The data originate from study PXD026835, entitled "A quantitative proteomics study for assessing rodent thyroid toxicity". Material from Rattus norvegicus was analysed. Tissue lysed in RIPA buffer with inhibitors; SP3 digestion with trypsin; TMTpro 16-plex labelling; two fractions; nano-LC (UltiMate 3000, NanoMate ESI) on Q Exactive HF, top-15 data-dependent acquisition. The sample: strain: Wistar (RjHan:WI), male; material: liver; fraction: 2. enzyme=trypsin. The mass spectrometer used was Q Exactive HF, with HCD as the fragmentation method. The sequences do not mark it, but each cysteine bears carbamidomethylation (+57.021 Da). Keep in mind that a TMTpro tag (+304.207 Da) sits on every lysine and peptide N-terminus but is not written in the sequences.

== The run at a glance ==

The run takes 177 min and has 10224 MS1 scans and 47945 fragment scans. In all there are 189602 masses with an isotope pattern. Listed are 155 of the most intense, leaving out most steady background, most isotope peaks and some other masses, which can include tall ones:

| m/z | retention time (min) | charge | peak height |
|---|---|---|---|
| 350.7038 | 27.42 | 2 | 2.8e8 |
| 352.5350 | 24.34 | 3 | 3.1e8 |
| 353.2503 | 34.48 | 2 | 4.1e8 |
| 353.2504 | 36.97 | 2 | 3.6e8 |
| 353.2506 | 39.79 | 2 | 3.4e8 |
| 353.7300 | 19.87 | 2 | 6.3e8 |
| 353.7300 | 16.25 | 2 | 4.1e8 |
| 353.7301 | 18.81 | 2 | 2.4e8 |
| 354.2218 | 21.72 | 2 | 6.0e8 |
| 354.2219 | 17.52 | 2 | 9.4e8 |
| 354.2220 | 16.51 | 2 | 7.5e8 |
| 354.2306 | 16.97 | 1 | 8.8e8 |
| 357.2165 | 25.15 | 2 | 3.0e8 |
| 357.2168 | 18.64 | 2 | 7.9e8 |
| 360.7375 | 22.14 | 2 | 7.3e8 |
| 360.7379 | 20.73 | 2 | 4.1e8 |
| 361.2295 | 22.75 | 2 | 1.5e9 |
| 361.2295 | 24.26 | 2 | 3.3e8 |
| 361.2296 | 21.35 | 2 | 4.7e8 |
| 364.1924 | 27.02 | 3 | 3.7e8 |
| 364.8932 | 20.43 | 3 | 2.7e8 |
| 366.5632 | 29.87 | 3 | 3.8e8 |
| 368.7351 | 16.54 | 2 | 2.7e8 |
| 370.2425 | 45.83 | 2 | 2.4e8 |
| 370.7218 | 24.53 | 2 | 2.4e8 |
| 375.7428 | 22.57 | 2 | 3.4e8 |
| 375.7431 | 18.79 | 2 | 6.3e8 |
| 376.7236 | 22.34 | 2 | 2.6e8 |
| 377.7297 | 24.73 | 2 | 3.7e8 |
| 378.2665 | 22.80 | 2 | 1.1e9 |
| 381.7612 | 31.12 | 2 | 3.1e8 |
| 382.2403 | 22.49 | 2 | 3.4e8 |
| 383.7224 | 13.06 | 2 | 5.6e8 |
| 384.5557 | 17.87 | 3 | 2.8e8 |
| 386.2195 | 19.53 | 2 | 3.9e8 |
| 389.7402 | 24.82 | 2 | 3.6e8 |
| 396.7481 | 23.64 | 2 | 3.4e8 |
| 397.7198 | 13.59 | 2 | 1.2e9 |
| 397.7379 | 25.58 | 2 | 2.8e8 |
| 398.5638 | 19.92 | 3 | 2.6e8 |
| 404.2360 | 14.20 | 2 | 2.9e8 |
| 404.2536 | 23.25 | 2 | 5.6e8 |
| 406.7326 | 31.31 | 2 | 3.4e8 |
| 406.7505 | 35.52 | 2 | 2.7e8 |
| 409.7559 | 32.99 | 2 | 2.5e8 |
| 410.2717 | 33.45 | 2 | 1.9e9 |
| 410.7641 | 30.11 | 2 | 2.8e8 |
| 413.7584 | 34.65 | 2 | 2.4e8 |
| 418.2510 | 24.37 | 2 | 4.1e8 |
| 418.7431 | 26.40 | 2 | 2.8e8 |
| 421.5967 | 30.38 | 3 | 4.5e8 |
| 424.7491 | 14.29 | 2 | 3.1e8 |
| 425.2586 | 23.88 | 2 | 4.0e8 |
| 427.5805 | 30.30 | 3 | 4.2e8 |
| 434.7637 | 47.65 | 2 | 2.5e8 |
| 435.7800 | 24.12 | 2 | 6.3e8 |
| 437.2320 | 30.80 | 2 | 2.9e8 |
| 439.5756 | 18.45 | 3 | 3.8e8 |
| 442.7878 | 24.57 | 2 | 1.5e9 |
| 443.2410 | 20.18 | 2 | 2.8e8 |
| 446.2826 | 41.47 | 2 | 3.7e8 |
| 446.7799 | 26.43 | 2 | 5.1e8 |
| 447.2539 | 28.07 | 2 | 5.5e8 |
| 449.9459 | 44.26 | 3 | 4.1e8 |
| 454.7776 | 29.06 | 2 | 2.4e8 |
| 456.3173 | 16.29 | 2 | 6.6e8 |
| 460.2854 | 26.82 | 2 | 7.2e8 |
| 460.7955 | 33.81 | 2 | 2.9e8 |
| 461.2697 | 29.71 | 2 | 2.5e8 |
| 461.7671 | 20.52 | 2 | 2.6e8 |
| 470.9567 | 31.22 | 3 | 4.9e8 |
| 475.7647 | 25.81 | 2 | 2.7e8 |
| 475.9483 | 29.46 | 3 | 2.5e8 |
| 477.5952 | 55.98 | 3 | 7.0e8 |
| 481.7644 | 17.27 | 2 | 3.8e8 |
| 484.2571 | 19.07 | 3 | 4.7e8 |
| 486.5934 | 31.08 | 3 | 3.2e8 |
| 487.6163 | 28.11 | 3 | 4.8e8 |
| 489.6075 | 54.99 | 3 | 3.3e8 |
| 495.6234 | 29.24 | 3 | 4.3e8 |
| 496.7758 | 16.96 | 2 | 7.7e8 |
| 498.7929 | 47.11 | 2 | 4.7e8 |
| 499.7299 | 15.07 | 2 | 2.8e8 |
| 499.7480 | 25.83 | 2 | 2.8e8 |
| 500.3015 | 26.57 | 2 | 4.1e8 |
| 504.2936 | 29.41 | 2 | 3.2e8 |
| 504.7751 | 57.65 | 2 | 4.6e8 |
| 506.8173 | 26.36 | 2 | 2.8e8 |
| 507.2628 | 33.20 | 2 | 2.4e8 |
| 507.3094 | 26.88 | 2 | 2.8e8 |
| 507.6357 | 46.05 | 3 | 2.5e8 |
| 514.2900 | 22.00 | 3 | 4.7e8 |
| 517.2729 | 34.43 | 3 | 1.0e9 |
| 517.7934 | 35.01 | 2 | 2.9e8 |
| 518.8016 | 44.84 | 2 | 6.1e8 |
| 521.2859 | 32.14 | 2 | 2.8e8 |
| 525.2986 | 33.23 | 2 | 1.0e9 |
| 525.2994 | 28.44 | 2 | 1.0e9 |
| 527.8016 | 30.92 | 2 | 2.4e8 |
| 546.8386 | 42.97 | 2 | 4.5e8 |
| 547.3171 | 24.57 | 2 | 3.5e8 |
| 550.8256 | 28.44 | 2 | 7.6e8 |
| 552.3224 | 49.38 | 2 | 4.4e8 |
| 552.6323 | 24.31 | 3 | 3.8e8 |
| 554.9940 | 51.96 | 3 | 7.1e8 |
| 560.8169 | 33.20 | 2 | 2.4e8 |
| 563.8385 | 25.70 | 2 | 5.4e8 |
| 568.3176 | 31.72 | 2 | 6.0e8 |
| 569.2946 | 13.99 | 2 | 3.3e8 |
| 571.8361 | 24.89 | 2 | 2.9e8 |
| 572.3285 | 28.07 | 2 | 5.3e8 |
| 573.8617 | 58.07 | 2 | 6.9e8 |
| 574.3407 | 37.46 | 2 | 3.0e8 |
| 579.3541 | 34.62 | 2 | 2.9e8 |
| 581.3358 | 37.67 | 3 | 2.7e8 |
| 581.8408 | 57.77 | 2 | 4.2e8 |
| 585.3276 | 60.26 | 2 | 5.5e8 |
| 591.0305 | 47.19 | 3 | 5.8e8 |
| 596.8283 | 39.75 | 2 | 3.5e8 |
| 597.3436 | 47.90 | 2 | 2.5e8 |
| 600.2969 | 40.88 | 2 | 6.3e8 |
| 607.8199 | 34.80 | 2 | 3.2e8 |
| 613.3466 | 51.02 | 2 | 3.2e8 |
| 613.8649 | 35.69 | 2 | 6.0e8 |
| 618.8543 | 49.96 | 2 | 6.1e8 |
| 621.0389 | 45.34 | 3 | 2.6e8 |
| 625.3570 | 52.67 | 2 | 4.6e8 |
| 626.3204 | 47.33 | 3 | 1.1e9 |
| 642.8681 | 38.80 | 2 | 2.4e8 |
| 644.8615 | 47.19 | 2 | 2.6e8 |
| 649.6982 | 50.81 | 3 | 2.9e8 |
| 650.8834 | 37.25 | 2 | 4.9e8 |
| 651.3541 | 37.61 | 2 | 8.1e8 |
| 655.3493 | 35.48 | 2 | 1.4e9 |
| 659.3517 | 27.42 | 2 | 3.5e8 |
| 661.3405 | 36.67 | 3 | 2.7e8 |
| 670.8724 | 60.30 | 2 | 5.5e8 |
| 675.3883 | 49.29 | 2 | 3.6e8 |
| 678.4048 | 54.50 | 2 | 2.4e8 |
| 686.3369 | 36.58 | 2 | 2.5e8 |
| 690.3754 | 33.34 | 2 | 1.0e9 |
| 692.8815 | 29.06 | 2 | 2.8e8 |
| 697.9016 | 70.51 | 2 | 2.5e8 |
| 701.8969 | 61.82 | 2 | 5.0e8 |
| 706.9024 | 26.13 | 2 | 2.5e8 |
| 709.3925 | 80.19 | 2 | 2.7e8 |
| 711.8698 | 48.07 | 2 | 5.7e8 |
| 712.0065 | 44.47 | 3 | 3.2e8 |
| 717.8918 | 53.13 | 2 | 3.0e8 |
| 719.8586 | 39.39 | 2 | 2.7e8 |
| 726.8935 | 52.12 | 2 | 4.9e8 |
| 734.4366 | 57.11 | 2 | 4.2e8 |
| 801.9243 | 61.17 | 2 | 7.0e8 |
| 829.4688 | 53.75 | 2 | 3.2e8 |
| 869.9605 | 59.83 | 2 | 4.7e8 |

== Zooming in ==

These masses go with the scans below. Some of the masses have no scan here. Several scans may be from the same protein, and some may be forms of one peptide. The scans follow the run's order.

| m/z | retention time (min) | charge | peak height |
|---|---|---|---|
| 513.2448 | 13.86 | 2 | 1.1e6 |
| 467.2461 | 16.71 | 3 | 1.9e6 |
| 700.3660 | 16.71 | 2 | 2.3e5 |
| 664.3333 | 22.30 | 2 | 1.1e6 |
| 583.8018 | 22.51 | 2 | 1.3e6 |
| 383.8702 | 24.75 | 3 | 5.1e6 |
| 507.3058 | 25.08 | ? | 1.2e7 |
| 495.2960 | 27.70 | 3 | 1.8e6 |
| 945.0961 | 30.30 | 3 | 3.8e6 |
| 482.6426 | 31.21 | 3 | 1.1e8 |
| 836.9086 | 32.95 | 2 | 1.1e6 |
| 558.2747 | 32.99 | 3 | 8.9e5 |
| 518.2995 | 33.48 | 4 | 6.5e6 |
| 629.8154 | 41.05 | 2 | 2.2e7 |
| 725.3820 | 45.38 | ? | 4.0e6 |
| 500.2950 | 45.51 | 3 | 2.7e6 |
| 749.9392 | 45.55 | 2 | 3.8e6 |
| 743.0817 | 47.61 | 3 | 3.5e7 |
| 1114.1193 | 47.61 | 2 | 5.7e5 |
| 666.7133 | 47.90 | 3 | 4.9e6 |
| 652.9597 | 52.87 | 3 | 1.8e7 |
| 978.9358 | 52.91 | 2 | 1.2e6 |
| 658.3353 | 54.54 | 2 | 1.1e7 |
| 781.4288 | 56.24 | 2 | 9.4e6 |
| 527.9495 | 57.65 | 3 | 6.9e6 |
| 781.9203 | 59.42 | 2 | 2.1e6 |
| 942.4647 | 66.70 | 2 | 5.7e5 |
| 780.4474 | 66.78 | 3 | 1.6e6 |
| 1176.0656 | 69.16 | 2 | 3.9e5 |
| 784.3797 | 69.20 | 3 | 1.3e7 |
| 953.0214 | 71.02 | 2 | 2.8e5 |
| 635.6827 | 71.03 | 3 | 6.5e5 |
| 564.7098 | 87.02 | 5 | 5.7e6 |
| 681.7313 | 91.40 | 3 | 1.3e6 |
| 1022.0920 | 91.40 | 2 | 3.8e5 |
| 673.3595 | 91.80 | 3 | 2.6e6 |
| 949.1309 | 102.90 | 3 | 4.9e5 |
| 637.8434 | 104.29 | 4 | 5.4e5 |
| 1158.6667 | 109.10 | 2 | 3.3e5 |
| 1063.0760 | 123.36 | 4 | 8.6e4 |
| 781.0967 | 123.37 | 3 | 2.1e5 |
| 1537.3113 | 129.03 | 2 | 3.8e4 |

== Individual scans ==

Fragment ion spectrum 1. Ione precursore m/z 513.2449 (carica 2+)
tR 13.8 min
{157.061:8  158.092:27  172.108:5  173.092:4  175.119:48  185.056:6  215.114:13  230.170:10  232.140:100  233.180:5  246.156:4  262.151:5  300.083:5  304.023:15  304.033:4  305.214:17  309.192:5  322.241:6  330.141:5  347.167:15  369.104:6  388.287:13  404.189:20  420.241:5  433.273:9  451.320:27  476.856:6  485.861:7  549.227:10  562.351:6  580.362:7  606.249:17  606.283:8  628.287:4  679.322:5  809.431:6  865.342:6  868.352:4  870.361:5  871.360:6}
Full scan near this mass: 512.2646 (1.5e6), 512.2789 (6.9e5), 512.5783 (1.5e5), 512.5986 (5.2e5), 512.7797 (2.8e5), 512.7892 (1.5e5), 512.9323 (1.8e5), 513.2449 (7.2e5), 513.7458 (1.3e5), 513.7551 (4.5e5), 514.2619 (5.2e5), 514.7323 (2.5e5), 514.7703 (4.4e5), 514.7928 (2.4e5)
Proposed sequence: DSDGDGR (very high, 99%)
Source protein: Thrombospondin-1 (Thbs1, A0A0G2JV24)
Peaks accounted for: 232.140 y2, 175.119 y1, 158.092 y1-NH3, 404.189 y4, 305.214 cleaved tag, 606.249 y6, 347.167 y3, 215.114 y2-NH3, 679.322 b4, 420.241 b1, 330.141 y3-NH3

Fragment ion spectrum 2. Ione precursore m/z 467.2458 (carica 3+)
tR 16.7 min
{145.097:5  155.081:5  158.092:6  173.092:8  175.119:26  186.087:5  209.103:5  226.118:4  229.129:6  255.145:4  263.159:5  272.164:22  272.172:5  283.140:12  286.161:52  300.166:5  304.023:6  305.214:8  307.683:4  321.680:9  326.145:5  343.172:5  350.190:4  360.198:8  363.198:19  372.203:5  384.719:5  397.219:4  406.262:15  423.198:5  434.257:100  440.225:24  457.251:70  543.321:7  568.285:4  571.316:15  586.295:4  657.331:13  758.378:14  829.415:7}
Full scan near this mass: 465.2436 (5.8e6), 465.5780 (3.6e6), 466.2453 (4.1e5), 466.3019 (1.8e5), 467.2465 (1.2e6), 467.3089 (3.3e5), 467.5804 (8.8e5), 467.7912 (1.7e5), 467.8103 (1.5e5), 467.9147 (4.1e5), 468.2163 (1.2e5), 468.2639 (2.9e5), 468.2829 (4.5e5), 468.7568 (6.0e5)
Proposed sequence: EHATAEPGQR (very high, 99%)
Source protein: Serine and arginine rich splicing factor 4 (Srsf4, G3V798)
Peaks accounted for: 434.257 b1, 457.251 y4, 286.161 b2²⁺, 175.119 y1, 440.225 y4-NH3, 363.198 b4-H2O²⁺, 406.262 a1, 571.316 b2, 758.378 y7, 657.331 y6, 283.140 int PGQ, 321.680 b3²⁺, 305.214 cleaved tag, 360.198 y3, 173.092 int AT, 543.321 a2, 829.415 y8, 158.092 y1-NH3, 229.129 y4²⁺, 186.087 int GQ, 209.103 int HA, 372.203 b4²⁺, 155.081 int PG, 343.172 y3-NH3, 145.097 int AT-CO, 586.295 y5, 568.285 y5-H2O

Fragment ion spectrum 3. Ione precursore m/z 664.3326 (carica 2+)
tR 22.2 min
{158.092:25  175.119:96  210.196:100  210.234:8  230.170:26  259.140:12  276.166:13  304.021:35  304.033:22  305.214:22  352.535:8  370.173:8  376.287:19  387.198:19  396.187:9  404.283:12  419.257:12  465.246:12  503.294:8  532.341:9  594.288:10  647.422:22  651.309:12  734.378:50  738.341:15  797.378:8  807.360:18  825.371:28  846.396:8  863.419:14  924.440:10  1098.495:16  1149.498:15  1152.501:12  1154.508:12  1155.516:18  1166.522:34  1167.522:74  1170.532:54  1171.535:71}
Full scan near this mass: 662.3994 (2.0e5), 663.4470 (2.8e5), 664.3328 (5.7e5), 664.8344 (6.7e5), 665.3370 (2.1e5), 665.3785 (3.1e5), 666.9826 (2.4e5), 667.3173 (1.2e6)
Proposed sequence: CEGSSVQTR (very high, 99%)
Source protein: Thrombospondin-1 (Thbs1, A0A0G2JV24)
Peaks accounted for: 175.119 y1, 734.378 y7, 825.371 b5, 158.092 y1-NH3, 305.214 cleaved tag, 387.198 y3-NH3, 807.360 b5-H2O, 738.341 b4, 863.419 y8, 276.166 y2, 465.246 b1, 259.140 y2-NH3, 651.309 b3, 924.440 b6, 594.288 b2, 503.294 y4, 797.378 a5, 846.396 y8-NH3

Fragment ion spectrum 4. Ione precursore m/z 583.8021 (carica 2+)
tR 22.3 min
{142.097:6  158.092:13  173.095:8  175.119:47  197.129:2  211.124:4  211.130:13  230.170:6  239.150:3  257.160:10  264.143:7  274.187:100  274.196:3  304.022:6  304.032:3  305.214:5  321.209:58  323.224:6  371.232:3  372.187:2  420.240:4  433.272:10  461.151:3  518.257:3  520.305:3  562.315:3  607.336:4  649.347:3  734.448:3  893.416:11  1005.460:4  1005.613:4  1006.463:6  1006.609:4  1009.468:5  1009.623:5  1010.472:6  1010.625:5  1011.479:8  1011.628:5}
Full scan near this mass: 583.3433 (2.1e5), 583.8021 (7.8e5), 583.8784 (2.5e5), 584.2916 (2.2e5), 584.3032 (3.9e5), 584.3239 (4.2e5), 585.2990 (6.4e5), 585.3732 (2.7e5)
Proposed sequence: QSEEDVR (very high, 99%)
Source protein: Negative regulator of ubiquitin-like proteins 1 (Nub1, A0ABK0LZ87)
Peaks accounted for: 274.187 y2, 175.119 y1, 158.092 y1-NH3, 893.416 b5, 257.160 y2-NH3, 433.272 b1, 305.214 cleaved tag, 520.305 b2, 461.151 int SEED, 518.257 y4, 649.347 b3, 372.187 y3-NH3

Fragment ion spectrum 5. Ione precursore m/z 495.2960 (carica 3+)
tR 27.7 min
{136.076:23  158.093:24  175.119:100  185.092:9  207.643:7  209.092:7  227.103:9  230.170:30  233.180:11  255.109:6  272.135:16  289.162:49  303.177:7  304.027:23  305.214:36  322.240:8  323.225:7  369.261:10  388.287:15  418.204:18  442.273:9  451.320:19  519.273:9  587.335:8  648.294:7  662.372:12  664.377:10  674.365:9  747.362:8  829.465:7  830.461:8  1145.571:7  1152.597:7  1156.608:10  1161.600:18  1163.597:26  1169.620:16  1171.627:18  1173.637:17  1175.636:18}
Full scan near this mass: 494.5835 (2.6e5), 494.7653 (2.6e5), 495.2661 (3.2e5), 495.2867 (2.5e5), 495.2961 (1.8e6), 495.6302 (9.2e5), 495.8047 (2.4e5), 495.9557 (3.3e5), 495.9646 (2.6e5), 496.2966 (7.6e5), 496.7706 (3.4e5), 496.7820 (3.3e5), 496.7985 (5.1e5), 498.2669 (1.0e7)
Proposed sequence: KVTEENR (very high, 99%)
Source protein: Thrombospondin-1 (Thbs1, A0A0G2JV24)
Peaks accounted for: 175.119 y1, 289.162 y2, 305.214 cleaved tag, 158.093 y1-NH3, 418.204 y3, 272.135 y2-NH3, 369.261 b1²⁺, 747.362 y6, 648.294 y5

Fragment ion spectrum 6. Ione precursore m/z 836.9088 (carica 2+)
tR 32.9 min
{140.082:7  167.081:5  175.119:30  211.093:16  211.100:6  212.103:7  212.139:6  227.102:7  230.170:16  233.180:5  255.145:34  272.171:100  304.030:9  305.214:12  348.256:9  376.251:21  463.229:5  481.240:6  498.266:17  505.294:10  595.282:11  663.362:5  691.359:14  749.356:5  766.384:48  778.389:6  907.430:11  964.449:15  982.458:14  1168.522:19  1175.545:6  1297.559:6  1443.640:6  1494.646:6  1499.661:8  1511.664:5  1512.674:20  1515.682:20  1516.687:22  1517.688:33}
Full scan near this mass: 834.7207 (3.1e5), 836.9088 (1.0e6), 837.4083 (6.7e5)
Proposed sequence: AEGESEGPNPEPR (very high, 99%)
Source protein: Serine and arginine rich splicing factor 4 (Srsf4, G3V798)
Peaks accounted for: 272.171 y2, 766.384 y7, 255.145 y2-NH3, 175.119 y1, 376.251 b1, 1168.522 y11, 498.266 y4, 964.449 b7, 982.458 y9, 691.359 b4, 305.214 cleaved tag, 595.282 y5-NH3, 907.430 b6, 505.294 b2, 348.256 a1, 227.102 int PE, 212.103 int PN, 481.240 y4-NH3, 1175.545 b9, 1297.559 y12, 778.389 b5, 749.356 y7-NH3, 663.362 a4

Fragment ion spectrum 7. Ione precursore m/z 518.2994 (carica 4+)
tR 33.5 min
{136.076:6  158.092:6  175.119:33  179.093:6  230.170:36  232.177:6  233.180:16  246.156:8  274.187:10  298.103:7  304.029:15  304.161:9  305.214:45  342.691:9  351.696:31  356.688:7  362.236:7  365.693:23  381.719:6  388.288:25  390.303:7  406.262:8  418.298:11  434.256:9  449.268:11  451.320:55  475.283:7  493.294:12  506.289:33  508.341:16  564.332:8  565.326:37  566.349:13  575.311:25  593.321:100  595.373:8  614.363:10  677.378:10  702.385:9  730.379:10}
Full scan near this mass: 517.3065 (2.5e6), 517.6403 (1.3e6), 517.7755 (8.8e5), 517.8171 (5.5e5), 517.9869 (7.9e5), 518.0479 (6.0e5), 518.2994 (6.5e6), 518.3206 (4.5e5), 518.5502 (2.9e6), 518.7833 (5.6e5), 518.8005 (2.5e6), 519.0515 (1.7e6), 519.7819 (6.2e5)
Proposed sequence: GSGSHLNDKDK (very high, 99%)
Source protein: Basigin (Bsg, P26453)
Peaks accounted for: 593.321 b4, 451.320 y1, 305.214 cleaved tag, 565.326 a4, 506.289 b3, 575.311 b4-H2O, 365.693 b5²⁺, 566.349 y2, 493.294 y7³⁺, 449.268 b2, 730.379 b5, 614.363 y5²⁺, 702.385 a5, 356.688 b5-H2O²⁺, 362.236 b1

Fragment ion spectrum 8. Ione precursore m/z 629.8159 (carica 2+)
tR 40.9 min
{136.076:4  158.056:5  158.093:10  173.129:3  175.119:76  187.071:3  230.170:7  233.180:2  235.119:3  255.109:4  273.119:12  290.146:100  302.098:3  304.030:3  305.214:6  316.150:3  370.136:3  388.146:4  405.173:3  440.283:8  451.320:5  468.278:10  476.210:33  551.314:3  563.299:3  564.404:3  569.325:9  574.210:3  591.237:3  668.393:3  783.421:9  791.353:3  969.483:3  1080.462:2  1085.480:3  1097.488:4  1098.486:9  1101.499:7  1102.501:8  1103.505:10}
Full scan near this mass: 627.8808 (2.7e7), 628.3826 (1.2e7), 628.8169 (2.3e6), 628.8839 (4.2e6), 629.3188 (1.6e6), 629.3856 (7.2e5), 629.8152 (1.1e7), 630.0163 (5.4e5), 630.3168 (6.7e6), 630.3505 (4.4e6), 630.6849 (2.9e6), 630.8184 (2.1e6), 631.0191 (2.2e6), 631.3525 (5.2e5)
Proposed sequence: YTVDADDR (very high, 99%)
Source protein: Basigin (Bsg, P26453)
Peaks accounted for: 290.146 y2, 175.119 y1, 476.210 y4, 273.119 y2-NH3, 468.278 b1, 158.093 y1-NH3, 569.325 b2, 783.421 b4, 440.283 a1, 305.214 cleaved tag, 136.076 immonium Y, 388.146 y3-NH3, 551.314 b2-H2O, 302.098 int DAD, 791.353 y7, 187.071 int DA, 316.150 int TVD, 969.483 b6, 591.237 y5, 574.210 y5-NH3, 405.173 y3, 668.393 b3

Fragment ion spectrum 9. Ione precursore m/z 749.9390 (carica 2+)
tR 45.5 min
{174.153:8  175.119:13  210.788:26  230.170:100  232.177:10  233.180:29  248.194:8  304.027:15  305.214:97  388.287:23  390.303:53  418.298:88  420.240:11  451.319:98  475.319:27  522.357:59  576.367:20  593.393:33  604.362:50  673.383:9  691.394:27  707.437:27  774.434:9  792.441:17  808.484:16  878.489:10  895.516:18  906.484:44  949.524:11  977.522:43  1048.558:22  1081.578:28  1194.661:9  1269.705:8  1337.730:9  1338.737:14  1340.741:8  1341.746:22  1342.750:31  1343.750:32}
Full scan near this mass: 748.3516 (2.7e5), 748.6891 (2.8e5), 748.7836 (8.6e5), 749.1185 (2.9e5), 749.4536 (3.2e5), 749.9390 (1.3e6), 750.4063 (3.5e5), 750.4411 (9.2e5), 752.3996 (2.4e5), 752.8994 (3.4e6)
Proposed sequence: LGESTNAAK (very high, 99%)
Source protein: Sideroflexin-1 (Sfxn1, Q63965)
Peaks accounted for: 451.319 y1, 305.214 cleaved tag, 418.298 b1, 522.357 y2, 390.303 a1, 604.362 b3, 906.484 b6, 977.522 b7, 593.393 y3, 1081.578 y8, 691.394 b4, 475.319 b2, 707.437 y4, 1048.558 b8, 576.367 a3, 895.516 y6, 792.441 b5, 808.484 y5, 949.524 a7, 878.489 y6-NH3, 774.434 b5-H2O, 673.383 b4-H2O

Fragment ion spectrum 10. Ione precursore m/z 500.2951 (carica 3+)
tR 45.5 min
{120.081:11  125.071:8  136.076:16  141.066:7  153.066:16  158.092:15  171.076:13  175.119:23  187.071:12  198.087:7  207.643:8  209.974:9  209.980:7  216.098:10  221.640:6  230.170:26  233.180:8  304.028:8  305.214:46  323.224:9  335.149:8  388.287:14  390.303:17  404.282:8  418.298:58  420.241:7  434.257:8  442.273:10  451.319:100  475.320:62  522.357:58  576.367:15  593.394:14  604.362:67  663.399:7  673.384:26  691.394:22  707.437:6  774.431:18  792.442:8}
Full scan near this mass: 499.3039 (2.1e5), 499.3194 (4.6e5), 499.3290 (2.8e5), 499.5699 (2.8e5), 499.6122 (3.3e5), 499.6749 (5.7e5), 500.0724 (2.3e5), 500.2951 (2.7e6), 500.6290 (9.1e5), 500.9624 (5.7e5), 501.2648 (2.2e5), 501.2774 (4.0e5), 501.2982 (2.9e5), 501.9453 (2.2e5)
The same neutral mass as scan 9, at another charge and at about the same time. The peaks in common include scan 9's b2, b3, b4, b5, y1, y2, y3 and y4.
Proposed sequence: LGESTNAAK (very high, 99%)
Source protein: Sideroflexin-1 (Sfxn1, Q63965)
Peaks accounted for: 451.319 y1, 604.362 b3, 475.320 b2, 418.298 b1, 522.357 y2, 305.214 cleaved tag, 673.384 b4-H2O, 691.394 b4, 774.431 b5-H2O, 390.303 a1, 576.367 a3, 593.394 y3, 187.071 int GE, 216.098 int TN, 792.442 b5, 198.087 int TN-H2O, 663.399 a4, 707.437 y4

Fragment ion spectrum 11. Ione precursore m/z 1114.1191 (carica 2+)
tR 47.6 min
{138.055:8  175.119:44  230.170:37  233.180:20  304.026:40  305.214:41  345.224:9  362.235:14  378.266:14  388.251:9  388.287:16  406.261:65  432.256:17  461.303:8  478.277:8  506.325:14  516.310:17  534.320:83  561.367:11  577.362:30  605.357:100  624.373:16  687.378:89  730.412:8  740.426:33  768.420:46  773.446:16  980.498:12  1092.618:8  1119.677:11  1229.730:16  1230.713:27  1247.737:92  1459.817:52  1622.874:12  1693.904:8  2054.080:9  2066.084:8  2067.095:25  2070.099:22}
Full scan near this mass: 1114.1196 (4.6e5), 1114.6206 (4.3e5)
Proposed sequence: TQAYPDQKPGTSGLR (very high, 99%)
Source protein: Phosphoglucomutase-1 (Pgm1, P38652)
Peaks accounted for: 605.357 b3, 1247.737 y9, 687.378 y7, 534.320 b2, 406.261 b1, 1459.817 y11, 768.420 b4, 175.119 y1, 305.214 cleaved tag, 740.426 a4, 577.362 a3, 1230.713 y9-NH3, 516.310 b2-H2O, 432.256 y4, 1229.730 y9-H2O, 773.446 int PDQK, 624.373 y9²⁺, 378.266 a1, 506.325 a2, 980.498 b6, 1622.874 y12, 561.367 int QK, 1119.677 y8, 345.224 y3, 730.412 y11²⁺, 1693.904 y13

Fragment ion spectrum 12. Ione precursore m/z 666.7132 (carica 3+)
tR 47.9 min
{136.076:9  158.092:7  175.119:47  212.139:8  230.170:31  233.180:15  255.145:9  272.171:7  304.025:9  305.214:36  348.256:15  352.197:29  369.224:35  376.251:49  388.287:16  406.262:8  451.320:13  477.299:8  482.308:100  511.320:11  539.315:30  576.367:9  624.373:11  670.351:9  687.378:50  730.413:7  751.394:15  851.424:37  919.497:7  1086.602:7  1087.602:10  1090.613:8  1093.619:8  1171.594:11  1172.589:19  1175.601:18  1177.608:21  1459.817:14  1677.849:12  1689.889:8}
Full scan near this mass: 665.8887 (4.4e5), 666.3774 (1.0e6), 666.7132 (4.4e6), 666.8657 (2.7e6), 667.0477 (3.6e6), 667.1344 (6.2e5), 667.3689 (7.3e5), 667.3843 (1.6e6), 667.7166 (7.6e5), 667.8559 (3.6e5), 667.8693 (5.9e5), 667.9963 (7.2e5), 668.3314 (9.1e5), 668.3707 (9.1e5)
Compared with scan 11, this peptide measures about 229.11 Da lighter. Shared peaks include scan 11's y1, y7, y9²⁺, y11 and y11²⁺. Moved by the same mass: scan 11's b3 to 376.251 (b1 here), b4 to 539.315 (b2 here), b6 to 751.394 (b4 here).
Proposed sequence: AYPDQKPGTSGLR (high, 85%)
Source protein: Phosphoglucomutase-1 (Pgm1, P38652)
Peaks accounted for: 687.378 y7, 376.251 b1, 175.119 y1, 305.214 cleaved tag, 539.315 b2, 348.256 a1, 751.394 b4, 1459.817 y11, 624.373 y9²⁺, 511.320 a2, 670.351 y7-NH3, 136.076 immonium Y, 730.413 y11²⁺, 158.092 y1-NH3

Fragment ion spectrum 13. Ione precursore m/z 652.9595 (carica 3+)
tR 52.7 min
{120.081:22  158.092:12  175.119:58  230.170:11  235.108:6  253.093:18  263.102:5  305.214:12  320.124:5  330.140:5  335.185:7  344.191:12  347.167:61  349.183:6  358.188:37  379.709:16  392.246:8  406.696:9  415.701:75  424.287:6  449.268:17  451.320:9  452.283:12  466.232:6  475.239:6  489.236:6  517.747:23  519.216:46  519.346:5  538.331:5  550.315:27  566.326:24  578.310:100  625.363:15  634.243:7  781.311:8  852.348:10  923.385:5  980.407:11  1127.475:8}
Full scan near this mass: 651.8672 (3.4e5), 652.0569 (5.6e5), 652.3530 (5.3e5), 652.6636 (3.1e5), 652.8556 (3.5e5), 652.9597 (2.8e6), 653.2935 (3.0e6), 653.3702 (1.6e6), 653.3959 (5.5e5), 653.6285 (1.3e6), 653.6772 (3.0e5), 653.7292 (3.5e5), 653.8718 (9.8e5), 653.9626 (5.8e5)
Proposed sequence: SGEHDFGAAFDGDGDR (very high, 99%)
Source protein: Phosphoglucomutase-1 (Pgm1, P38652)
Peaks accounted for: 578.310 b3, 415.701 b5²⁺, 347.167 y3, 175.119 y1, 519.216 y5, 358.188 b4²⁺, 550.315 a3, 517.747 b7²⁺, 120.081 immonium F, 253.093 int HD, 449.268 b2, 158.092 y1-NH3, 305.214 cleaved tag, 980.407 y10, 852.348 y8, 406.696 b5-H2O²⁺, 781.311 y7, 1127.475 y11, 392.246 b1, 634.243 y6, 349.183 b4-H2O²⁺, 235.108 int DF-CO, 489.236 b6²⁺, 923.385 y9, 263.102 int DF, 330.140 y3-NH3, 320.124 int DFG

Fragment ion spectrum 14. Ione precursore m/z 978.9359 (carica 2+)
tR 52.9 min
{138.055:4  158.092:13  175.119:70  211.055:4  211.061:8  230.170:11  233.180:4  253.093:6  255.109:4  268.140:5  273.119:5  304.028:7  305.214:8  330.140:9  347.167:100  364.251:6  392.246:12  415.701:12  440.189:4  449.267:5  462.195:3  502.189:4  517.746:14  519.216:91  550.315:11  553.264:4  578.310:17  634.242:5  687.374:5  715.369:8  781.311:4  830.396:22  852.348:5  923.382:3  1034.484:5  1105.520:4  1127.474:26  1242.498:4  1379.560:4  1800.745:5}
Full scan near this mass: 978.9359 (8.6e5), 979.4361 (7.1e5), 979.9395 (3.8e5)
The same neutral mass as scan 13, in a different charge state and at about the same time. The peaks in common include that scan's y1, y3, y5, y6, y7, y8, y9 and y11.
Proposed sequence: SGEHDFGAAFDGDGDR (very high, 99%)
Source protein: Phosphoglucomutase-1 (Pgm1, P38652)
Peaks accounted for: 347.167 y3, 519.216 y5, 175.119 y1, 1127.474 y11, 830.396 b5, 578.310 b3, 158.092 y1-NH3, 392.246 b1, 550.315 a3, 330.140 y3-NH3, 305.214 cleaved tag, 715.369 b4, 253.093 int HD, 364.251 a1, 449.267 b2, 634.242 y6, 1034.484 b7, 687.374 a4, 273.119 y2-NH3, 852.348 y8, 553.264 b8²⁺, 502.189 y5-NH3, 1105.520 b8, 1242.498 y12, 1379.560 y13, 781.311 y7, 462.195 y4, 923.382 y9

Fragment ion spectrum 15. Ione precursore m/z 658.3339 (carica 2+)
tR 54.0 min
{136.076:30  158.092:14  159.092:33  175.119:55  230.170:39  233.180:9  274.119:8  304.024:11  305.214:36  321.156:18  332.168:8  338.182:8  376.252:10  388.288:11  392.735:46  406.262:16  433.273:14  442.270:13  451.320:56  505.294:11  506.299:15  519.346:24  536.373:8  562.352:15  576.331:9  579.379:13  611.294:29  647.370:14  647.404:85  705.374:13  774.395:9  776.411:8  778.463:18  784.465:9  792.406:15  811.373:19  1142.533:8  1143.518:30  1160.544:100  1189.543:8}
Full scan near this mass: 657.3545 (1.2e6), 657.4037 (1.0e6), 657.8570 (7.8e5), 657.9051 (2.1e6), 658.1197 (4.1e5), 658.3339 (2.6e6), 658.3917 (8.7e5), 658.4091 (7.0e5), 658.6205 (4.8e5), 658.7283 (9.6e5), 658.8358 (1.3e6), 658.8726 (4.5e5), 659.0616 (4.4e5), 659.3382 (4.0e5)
Proposed sequence: AEAESWYR (very high, 99%)
Peaks accounted for: 175.119 y1, 305.214 cleaved tag, 159.092 immonium W, 136.076 immonium Y, 611.294 y4, 811.373 y6, 321.156 y2-NH3, 792.406 b5, 158.092 y1-NH3, 705.374 b4, 505.294 b2, 376.252 b1, 576.331 b3, 774.395 b5-H2O, 338.182 y2

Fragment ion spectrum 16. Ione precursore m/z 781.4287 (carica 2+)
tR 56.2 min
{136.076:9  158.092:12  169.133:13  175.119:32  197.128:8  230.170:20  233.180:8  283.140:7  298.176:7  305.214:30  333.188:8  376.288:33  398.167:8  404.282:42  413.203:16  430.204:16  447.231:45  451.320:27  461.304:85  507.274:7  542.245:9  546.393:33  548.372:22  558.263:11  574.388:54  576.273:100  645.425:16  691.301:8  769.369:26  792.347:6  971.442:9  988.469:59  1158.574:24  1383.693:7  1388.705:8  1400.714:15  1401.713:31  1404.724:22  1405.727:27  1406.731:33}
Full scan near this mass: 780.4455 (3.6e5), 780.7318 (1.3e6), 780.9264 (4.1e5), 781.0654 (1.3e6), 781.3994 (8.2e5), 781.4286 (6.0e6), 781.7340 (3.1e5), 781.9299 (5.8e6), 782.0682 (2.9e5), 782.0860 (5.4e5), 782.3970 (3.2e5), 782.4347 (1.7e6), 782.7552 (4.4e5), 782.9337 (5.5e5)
Proposed sequence: VGIPVTDENGTR (very high, 99%)
Source protein: Sideroflexin-1 (Sfxn1, Q63965)
Peaks accounted for: 576.273 y5, 461.304 b2, 988.469 y9, 574.388 b3, 447.231 y4, 404.282 b1, 546.393 a3, 376.288 a1, 175.119 y1, 305.214 cleaved tag, 1158.574 y11, 430.204 y4-NH3, 413.203 int PVTD, 169.133 int PV-CO, 158.092 y1-NH3, 558.263 y5-H2O, 542.245 int PVTDE, 971.442 y9-NH3, 333.188 y3, 197.128 int PV, 691.301 y6, 298.176 int PVT, 792.347 y7

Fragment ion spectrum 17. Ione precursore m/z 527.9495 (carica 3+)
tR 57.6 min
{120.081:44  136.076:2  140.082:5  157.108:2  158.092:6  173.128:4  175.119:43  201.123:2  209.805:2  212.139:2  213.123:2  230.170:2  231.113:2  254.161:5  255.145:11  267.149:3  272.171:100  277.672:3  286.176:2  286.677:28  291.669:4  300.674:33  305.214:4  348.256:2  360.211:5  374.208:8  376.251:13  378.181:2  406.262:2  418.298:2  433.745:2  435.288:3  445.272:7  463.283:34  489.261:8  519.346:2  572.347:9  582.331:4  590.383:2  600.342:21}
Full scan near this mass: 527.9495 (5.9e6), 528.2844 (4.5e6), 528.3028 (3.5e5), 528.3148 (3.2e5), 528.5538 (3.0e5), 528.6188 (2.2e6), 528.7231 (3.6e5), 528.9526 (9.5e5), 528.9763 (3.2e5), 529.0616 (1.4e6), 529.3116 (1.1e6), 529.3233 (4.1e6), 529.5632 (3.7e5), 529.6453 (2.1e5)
Proposed sequence: ASHFFTVTDPR (very high, 99%)
Source protein: a variant or close relative of Sideroflexin-1 (Sfxn1, Q63965)
Peaks accounted for: 272.171 y2, 120.081 immonium F, 175.119 y1, 463.283 b2, 300.674 b3²⁺, 600.342 b3, 376.251 b1, 255.145 y2-NH3, 572.347 a3, 374.208 b4²⁺, 489.261 b6-H2O²⁺, 445.272 b2-H2O, 158.092 y1-NH3, 254.161 y2-H2O, 291.669 b3-H2O²⁺, 173.128 int TV-CO, 582.331 b3-H2O, 305.214 cleaved tag, 435.288 a2, 348.256 a1, 201.123 int TV, 157.108 y1-H2O

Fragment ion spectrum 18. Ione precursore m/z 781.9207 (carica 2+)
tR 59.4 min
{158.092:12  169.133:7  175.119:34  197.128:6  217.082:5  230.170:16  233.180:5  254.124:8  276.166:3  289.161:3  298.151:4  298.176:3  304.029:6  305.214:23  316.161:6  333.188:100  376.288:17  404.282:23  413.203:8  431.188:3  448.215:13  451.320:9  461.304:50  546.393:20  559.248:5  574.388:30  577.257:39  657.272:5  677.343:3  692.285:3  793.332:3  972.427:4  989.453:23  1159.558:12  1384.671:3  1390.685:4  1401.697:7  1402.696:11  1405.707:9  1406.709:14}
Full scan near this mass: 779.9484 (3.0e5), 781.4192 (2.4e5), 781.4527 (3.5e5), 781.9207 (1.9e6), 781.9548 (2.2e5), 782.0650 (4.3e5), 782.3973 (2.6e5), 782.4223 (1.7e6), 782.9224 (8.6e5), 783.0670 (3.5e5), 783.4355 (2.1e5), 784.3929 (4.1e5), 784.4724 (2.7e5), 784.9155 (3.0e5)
Against scan 16, this peptide measures about 0.98 Da heavier. Recurring here: scan 16's b1, b2, b3, y1 and y3. Shifted by that mass: that scan's y4 to 448.215, y5 to 577.257, y6 to 692.285, y7 to 793.332, y9 to 989.453.
Proposed sequence: VGIPVTDEN[+0.9840]GTR (very high, 99%)
Source protein: Sideroflexin-1 (Sfxn1, Q63965)
Peaks accounted for: 333.188 y3, 461.304 b2, 577.257 y5, 175.119 y1, 574.388 b3, 305.214 cleaved tag, 989.453 y9, 404.282 b1, 546.393 a3, 376.288 a1, 448.215 y4, 1159.558 y11, 158.092 y1-NH3, 413.203 int PVTD, 169.133 int PV-CO, 197.128 int PV, 316.161 y3-NH3, 657.272 int PVTDEN[+0.9840], 217.082 int TD, 559.248 y5-H2O, 972.427 y9-NH3, 298.176 int PVT, 692.285 y6, 431.188 y4-NH3, 793.332 y7, 276.166 y2

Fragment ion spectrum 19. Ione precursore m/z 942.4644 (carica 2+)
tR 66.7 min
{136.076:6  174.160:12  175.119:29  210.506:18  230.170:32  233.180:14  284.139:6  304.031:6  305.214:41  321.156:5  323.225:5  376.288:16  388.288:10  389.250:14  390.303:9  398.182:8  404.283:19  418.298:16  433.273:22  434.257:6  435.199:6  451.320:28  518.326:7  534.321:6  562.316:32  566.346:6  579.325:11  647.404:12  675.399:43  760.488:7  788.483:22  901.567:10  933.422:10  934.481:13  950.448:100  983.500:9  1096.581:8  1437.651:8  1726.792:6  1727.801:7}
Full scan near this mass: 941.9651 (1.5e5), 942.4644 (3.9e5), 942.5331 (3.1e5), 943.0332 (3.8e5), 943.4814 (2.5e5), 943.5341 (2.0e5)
Proposed sequence: VNATEDPWNTNYR (moderate, 80%)
Source protein: S-formylglutathione hydrolase (Esd, B0BNE5), if the peptide is right
Peaks accounted for: 950.448 y7, 305.214 cleaved tag, 175.119 y1, 404.283 b1, 376.288 a1, 934.481 b6, 933.422 y7-NH3, 398.182 int PWN, 518.326 b2, 136.076 immonium Y, 435.199 y3-NH3, 321.156 y2-NH3

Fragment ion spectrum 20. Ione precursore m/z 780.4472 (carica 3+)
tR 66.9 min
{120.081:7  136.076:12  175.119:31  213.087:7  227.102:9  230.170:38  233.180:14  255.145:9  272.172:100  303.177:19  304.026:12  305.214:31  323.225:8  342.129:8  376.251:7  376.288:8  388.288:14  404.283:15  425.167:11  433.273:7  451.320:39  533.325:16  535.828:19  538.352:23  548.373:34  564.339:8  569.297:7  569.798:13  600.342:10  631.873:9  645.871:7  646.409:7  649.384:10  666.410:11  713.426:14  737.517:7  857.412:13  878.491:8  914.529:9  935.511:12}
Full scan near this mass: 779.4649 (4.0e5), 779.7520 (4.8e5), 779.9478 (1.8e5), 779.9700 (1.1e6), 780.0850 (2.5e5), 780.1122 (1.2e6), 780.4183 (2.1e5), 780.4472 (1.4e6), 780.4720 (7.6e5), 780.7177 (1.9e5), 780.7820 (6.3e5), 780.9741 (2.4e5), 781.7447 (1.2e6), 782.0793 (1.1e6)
Proposed sequence: KAFN[+0.9840]GYLGPDQSK selected as M+1 (high, 90%)
Source protein: S-formylglutathione hydrolase (Esd, B0BNE5)
Peaks accounted for: 451.320 y1, 305.214 cleaved tag, 538.352 y2, 535.828 b4²⁺, 136.076 immonium Y, 935.511 y6, 666.410 y3, 649.384 y3-NH3, 564.339 b5²⁺, 878.491 y5, 120.081 immonium F, 737.517 b1, 645.871 b6²⁺

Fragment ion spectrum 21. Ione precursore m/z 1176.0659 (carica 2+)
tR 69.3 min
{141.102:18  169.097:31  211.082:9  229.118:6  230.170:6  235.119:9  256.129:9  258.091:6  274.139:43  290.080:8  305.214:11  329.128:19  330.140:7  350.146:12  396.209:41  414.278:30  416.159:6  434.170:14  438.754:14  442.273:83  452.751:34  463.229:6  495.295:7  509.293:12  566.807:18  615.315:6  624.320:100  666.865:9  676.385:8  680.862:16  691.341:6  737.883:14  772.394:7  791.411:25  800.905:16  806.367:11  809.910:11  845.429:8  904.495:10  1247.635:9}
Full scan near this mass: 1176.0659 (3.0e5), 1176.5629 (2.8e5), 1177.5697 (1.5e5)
Proposed sequence: HPHDIIDDINSGAVECPAS (very high, 99%)
Source protein: Large ribosomal subunit protein uL11 (Rpl12, P23358)
Peaks accounted for: 442.273 b1, 274.139 y3, 169.097 int PA, 414.278 a1, 791.411 b4, 329.128 int CPA, 141.102 int PA-CO, 680.862 b9²⁺, 800.905 b12-H2O²⁺, 434.170 y4, 737.883 b10²⁺, 350.146 int PHD, 305.214 cleaved tag, 809.910 b12²⁺, 904.495 b5, 256.129 y3-H2O, 235.119 int PH, 1247.635 b8, 290.080 int EC, 676.385 b3, 845.429 b13²⁺, 772.394 b11-H2O²⁺, 330.140 int NSGA, 416.159 y4-H2O, 463.229 int PHDI, 691.341 int PHDIID, 229.118 int DI, 258.091 int CP

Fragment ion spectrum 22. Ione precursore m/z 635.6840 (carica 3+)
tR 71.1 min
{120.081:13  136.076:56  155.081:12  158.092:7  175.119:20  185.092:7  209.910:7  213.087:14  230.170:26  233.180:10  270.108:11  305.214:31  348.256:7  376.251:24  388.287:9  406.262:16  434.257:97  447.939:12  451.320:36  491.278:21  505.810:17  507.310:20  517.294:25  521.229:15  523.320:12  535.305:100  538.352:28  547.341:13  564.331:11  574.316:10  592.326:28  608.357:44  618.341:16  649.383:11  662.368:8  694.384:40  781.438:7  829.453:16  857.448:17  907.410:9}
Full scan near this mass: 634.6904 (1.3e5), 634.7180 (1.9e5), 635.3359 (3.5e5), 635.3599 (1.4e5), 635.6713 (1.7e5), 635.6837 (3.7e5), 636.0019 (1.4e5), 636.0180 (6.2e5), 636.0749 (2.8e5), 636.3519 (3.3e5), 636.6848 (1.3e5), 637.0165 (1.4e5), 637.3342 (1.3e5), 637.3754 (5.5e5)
Proposed sequence: AFNGYLGPDQSK (very high, 99%)
Source protein: S-formylglutathione hydrolase (Esd, B0BNE5)
Peaks accounted for: 136.076 immonium Y, 694.384 b4, 451.320 y1, 305.214 cleaved tag, 538.352 y2, 376.251 b1, 857.448 b5, 829.453 a5, 120.081 immonium F, 523.320 b2, 270.108 int GPD, 649.383 y3-NH3, 781.438 y4, 348.256 a1

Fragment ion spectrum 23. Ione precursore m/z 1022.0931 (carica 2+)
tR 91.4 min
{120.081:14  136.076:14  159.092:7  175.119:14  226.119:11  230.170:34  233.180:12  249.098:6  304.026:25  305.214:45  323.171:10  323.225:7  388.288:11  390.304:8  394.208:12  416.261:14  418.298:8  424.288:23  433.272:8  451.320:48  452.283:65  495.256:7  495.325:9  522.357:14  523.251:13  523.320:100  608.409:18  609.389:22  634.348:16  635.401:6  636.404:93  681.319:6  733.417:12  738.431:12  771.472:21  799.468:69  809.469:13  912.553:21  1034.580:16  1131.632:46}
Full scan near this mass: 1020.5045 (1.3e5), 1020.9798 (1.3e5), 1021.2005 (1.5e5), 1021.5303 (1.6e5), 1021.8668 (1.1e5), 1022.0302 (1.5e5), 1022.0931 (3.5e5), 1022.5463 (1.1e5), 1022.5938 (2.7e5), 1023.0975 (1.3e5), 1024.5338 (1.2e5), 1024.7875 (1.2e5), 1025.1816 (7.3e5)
Proposed sequence: FAIYLPPQAESAK (very high, 99%)
Source protein: S-formylglutathione hydrolase (Esd, B0BNE5)
Peaks accounted for: 523.320 b2, 636.404 b3, 799.468 b4, 452.283 b1, 451.320 y1, 1131.632 y8, 305.214 cleaved tag, 424.288 a1, 609.389 y3, 771.472 a4, 912.553 b5, 608.409 a3, 1034.580 y7, 136.076 immonium Y, 522.357 y2, 120.081 immonium F, 523.251 int PPQAE, 809.469 y5, 394.208 int PPQA, 738.431 y4, 226.119 int PQ, 323.171 int PPQ, 495.325 a2

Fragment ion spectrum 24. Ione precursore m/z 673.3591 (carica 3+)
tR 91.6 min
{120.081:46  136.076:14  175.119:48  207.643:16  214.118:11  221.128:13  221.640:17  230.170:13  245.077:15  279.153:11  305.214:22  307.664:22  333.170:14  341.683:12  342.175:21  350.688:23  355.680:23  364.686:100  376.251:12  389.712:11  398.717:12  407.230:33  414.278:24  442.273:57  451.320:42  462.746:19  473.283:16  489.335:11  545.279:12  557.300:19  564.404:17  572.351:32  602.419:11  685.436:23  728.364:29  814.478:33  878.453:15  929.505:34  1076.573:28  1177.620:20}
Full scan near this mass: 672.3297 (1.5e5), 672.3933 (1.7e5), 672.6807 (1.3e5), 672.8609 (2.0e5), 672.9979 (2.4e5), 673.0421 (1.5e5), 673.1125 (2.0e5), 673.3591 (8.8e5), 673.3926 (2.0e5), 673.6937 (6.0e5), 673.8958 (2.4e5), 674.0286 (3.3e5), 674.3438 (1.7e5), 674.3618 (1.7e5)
Proposed sequence: HN[+0.9840]GNITFDEIVNIAR (very high, 99%)
Source protein: Large ribosomal subunit protein uL11 (Rpl12, P23358)
Peaks accounted for: 364.686 b4²⁺, 442.273 b1, 175.119 y1, 120.081 immonium F, 929.505 y8, 814.478 y7, 572.351 y5, 728.364 b4, 1076.573 y9, 414.278 a1, 355.680 b4-H2O²⁺, 685.436 y6, 305.214 cleaved tag, 307.664 b3²⁺, 1177.620 y10, 557.300 b2, 462.746 b6-H2O²⁺, 221.640 b1²⁺, 473.283 y4, 878.453 b13-NH3²⁺, 245.077 int DE, 214.118 int VN, 279.153 b2²⁺

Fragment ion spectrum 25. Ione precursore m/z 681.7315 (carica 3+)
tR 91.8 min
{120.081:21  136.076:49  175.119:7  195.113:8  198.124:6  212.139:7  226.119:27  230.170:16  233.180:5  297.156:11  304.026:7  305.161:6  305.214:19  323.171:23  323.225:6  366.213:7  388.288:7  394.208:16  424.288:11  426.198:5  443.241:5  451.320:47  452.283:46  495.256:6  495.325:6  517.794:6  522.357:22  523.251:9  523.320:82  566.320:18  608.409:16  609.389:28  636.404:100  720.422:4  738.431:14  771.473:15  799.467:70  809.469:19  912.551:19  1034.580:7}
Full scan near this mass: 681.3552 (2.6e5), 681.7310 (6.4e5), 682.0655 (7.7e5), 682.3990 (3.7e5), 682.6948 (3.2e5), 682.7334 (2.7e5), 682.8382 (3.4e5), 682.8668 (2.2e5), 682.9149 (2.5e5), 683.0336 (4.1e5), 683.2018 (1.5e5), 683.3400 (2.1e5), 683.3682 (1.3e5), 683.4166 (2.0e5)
The same neutral mass as scan 23, in a different charge state and at about the same time. The peaks in common include that scan's b4, b5, y1, y2, y3, y4, y5 and y7.
Proposed sequence: FAIYLPPQAESAK (very high, 99%)
Source protein: S-formylglutathione hydrolase (Esd, B0BNE5)
Peaks accounted for: 636.404 b3, 523.320 b2, 799.467 b4, 136.076 immonium Y, 451.320 y1, 452.283 b1, 609.389 y3, 226.119 int PQ, 323.171 int PPQ, 522.357 y2, 120.081 immonium F, 912.551 b5, 305.214 cleaved tag, 809.469 y5, 566.320 y8²⁺, 394.208 int PPQA, 608.409 a3, 771.473 a4, 738.431 y4, 424.288 a1, 297.156 int PQA, 523.251 int PPQAE, 195.113 int PP, 1034.580 y7, 517.794 y7²⁺, 198.124 int PQ-CO, 495.325 a2, 426.198 int PQAE, 720.422 y4-H2O

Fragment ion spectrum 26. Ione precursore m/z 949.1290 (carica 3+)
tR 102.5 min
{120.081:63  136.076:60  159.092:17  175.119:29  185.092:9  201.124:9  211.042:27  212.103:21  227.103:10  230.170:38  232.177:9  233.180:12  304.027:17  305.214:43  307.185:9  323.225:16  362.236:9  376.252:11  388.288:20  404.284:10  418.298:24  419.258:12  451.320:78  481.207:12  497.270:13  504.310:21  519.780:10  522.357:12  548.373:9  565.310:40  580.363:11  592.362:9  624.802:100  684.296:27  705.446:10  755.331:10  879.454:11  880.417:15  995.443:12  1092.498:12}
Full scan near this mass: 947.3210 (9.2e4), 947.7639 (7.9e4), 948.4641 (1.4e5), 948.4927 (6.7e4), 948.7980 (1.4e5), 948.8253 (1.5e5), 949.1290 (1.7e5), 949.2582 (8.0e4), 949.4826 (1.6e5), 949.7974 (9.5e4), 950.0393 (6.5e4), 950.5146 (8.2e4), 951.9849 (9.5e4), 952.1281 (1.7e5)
Proposed sequence: GGPPFAFVEFEDPRDAEDAVYGR (high, 90%)
Source protein: Serine/arginine-rich splicing factor 1 (Srsf1, A0A8I6GMR8)
Peaks accounted for: 624.802 y11²⁺, 120.081 immonium F, 136.076 immonium Y, 305.214 cleaved tag, 565.310 y5, 175.119 y1, 684.296 int PRDAED, 880.417 y8, 995.443 y9, 419.258 b2, 362.236 b1

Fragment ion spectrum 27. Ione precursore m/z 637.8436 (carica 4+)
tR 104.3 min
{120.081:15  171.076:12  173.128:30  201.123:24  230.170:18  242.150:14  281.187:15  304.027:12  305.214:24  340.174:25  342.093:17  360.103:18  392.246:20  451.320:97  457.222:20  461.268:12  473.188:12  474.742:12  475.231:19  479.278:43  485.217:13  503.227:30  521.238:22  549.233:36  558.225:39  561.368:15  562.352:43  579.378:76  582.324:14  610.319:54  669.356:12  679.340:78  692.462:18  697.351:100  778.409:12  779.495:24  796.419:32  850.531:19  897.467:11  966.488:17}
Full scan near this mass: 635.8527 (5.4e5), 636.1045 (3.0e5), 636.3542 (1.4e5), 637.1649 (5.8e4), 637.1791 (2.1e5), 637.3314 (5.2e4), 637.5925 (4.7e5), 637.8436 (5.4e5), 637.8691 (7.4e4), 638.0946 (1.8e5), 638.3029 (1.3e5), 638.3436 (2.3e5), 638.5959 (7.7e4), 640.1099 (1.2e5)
Proposed sequence: SSMSVTSLEDDLQASIQK selected as M+1 (very high, 99%)
Source protein: Sideroflexin-1 (Sfxn1, Q63965)
Peaks accounted for: 697.351 b4, 451.320 y1, 679.340 b4-H2O, 579.378 y2, 610.319 b3, 479.278 b2, 562.352 y2-NH3, 796.419 b5, 173.128 int VT-CO, 779.495 y4, 201.123 int VT, 305.214 cleaved tag, 392.246 b1, 850.531 y5, 692.462 y3, 360.103 int EDD, 342.093 int EDD-H2O, 966.488 b7-H2O, 561.368 y2-H2O, 242.150 int LQ, 582.324 a3, 669.356 a4, 473.188 int LEDD, 461.268 b2-H2O, 778.409 b5-H2O, 897.467 b6

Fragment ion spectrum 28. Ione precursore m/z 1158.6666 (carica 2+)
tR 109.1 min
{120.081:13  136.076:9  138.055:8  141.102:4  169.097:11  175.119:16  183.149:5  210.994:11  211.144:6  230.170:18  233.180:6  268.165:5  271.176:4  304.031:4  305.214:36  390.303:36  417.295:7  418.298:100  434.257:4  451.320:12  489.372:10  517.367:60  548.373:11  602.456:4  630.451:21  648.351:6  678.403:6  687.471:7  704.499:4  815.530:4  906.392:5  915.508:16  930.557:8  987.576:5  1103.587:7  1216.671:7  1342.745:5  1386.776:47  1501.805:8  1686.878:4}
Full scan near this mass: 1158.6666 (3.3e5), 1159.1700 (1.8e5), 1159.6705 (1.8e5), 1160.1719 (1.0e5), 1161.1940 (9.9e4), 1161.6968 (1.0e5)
Proposed sequence: LVIGQN[+0.9840]GILSTPAVSCIIR (very high, 99%)
Source protein: Phosphoglucomutase-1 (Pgm1, P38652)
Peaks accounted for: 418.298 b1, 517.367 b2, 1386.776 y13, 305.214 cleaved tag, 390.303 a1, 630.451 b3, 175.119 y1, 915.508 y8, 169.097 int PA, 489.372 a2, 930.557 b6, 1501.805 y14, 1103.587 y10, 687.471 b4, 1216.671 y11, 648.351 y5, 987.576 b7, 268.165 int PAV, 815.530 b5, 141.102 int PA-CO, 271.176 y2-NH3, 1686.878 y16, 602.456 a3

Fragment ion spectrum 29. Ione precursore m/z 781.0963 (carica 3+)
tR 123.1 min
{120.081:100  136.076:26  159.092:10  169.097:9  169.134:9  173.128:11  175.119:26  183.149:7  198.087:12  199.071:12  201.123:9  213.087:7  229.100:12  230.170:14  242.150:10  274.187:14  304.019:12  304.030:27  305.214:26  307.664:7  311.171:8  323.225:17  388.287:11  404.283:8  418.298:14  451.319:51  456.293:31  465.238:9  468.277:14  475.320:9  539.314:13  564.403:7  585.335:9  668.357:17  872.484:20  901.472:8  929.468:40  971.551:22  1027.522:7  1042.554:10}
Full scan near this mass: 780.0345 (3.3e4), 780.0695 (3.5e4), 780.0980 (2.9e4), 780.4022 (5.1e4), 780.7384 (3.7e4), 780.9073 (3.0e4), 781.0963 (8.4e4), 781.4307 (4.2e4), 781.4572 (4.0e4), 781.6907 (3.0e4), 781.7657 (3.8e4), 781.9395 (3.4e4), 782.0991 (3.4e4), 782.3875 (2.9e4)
Proposed sequence: YAENFIQSIVSTVEPALR (very high, 99%)
Source protein: Phosphoglucomutase-1 (Pgm1, P38652)
Peaks accounted for: 120.081 immonium F, 929.468 b5, 456.293 y4, 136.076 immonium Y, 305.214 cleaved tag, 175.119 y1, 971.551 y9, 872.484 y8, 668.357 b3, 468.277 b1, 539.314 b2, 173.128 int SI-CO, 242.150 int IQ, 1042.554 b6, 585.335 y5, 201.123 int SI, 169.097 int PA, 901.472 a5

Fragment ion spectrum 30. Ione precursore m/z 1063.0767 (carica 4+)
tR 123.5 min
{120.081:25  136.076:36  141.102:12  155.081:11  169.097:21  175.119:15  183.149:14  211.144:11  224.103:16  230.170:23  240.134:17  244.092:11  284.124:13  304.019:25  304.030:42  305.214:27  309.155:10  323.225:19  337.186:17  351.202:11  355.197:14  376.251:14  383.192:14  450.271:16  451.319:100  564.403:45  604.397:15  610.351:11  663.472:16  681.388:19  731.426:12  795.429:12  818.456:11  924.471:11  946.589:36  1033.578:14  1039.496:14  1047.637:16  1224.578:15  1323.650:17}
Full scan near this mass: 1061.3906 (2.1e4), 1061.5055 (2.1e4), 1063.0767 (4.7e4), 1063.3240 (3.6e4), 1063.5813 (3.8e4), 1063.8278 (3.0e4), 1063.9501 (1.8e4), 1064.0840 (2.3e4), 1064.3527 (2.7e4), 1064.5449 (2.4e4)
Proposed sequence: no peptide assigned

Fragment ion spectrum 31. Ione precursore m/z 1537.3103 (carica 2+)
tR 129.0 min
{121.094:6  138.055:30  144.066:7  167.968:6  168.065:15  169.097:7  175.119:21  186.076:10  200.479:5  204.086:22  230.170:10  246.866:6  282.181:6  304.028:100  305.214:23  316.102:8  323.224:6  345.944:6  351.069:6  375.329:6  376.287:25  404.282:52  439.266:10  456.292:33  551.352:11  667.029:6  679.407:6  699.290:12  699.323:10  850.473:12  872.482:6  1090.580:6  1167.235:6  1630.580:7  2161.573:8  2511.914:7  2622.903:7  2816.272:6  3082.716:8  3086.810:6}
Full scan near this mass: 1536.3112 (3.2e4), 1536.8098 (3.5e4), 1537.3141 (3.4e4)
Proposed sequence: VFQGNANYAENFIQSIVSTVEPALR selected as M+2 (high, 85%)
Source protein: Phosphoglucomutase-1 (Pgm1, P38652)
Peaks accounted for: 404.282 b1, 456.292 y4, 376.287 a1, 305.214 cleaved tag, 175.119 y1, 850.473 b5, 551.352 b2, 439.266 y4-NH3, 872.482 y8, 282.181 int PAL, 679.407 b3

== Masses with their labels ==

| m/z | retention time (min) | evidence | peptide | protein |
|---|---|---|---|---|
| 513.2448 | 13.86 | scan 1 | DSDGDGR | Thbs1 |
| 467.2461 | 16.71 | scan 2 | EHATAEPGQR | Srsf4 |
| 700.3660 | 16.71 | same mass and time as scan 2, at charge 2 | EHATAEPGQR | Srsf4 |
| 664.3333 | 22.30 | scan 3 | CEGSSVQTR | Thbs1 |
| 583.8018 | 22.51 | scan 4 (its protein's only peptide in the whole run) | QSEEDVR | Nub1 (rests on one peptide) |
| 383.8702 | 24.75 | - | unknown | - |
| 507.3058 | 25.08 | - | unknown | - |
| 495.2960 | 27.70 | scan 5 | KVTEENR | Thbs1 |
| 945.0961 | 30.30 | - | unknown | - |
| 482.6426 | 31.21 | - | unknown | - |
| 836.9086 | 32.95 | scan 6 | AEGESEGPNPEPR | Srsf4 |
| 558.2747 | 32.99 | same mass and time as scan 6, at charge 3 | AEGESEGPNPEPR | Srsf4 |
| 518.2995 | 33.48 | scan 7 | GSGSHLNDKDK | Bsg |
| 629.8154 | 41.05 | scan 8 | YTVDADDR | Bsg |
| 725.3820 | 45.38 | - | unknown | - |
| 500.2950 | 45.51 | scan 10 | LGESTNAAK | Sfxn1 |
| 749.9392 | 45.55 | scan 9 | LGESTNAAK | Sfxn1 |
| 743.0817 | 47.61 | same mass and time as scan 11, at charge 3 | TQAYPDQKPGTSGLR | Pgm1 |
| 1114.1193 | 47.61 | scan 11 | TQAYPDQKPGTSGLR | Pgm1 |
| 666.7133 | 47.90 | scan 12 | AYPDQKPGTSGLR | Pgm1 |
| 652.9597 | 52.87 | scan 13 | SGEHDFGAAFDGDGDR | Pgm1 |
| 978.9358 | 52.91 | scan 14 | SGEHDFGAAFDGDGDR | Pgm1 |
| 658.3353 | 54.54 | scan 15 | AEAESWYR | - |
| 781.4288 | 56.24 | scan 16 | VGIPVTDENGTR | Sfxn1 |
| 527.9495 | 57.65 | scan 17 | ASHFFTVTDPR | a variant or close relative of Sfxn1 |
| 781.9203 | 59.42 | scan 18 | VGIPVTDEN[+0.9840]GTR | Sfxn1 |
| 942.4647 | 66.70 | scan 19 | VNATEDPWNTNYR (uncertain) | Esd, if the peptide is right |
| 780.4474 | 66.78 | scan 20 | KAFN[+0.9840]GYLGPDQSK selected as M+1 | Esd |
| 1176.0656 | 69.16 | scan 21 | HPHDIIDDINSGAVECPAS | Rpl12 |
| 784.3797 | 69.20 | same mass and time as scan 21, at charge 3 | HPHDIIDDINSGAVECPAS | Rpl12 |
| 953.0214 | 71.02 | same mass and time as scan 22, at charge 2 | AFNGYLGPDQSK | Esd |
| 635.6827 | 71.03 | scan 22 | AFNGYLGPDQSK | Esd |
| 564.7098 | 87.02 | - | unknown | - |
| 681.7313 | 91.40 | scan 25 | FAIYLPPQAESAK | Esd |
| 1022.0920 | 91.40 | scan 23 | FAIYLPPQAESAK | Esd |
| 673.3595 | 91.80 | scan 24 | HN[+0.9840]GNITFDEIVNIAR | Rpl12 |
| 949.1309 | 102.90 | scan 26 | GGPPFAFVEFEDPRDAEDAVYGR | Srsf1 |
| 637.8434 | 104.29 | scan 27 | SSMSVTSLEDDLQASIQK selected as M+1 | Sfxn1 |
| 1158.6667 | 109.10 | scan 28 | LVIGQN[+0.9840]GILSTPAVSCIIR | Pgm1 |
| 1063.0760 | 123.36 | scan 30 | unknown | - |
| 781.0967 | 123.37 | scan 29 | YAENFIQSIVSTVEPALR | Pgm1 |
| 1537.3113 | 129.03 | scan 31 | VFQGNANYAENFIQSIVSTVEPALR selected as M+2 | Pgm1 |

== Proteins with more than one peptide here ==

- Scans 1, 3 and 5: 3 peptides of Thrombospondin-1 (Thbs1, A0A0G2JV24). These scans cover residues 301-307, 414-422 and 921-927 of its 1171 residues.
- Scans 2 and 6: 2 peptides of Serine and arginine rich splicing factor 4 (Srsf4, G3V798). These scans cover residues 410-419 and 423-435 of its 488 residues.
- Scans 7 and 8: 2 peptides of Basigin (Bsg, P26453). These scans cover residues 190-197 and 370-380 of its 388 residues.
- Scans 9, 10, 16, 17, 18 and 27: 4 peptides of Sideroflexin-1 (Sfxn1, Q63965) or of its close relatives.
- Scans 11, 12, 13, 14, 28, 29 and 31: 6 peptides of Phosphoglucomutase-1 (Pgm1, P38652). These scans cover residues 9-23, 28-52, 86-104 and 278-293 of its 562 residues.
- Scans 20, 22, 23 and 25: 3 peptides of S-formylglutathione hydrolase (Esd, B0BNE5). These scans cover residues 32-44 and 186-198 of its 282 residues. Scan 19 may belong here too.
- Scans 21 and 24: 2 peptides of Large ribosomal subunit protein uL11 (Rpl12, P23358). These scans cover residues 100-114 and 147-165 of its 165 residues.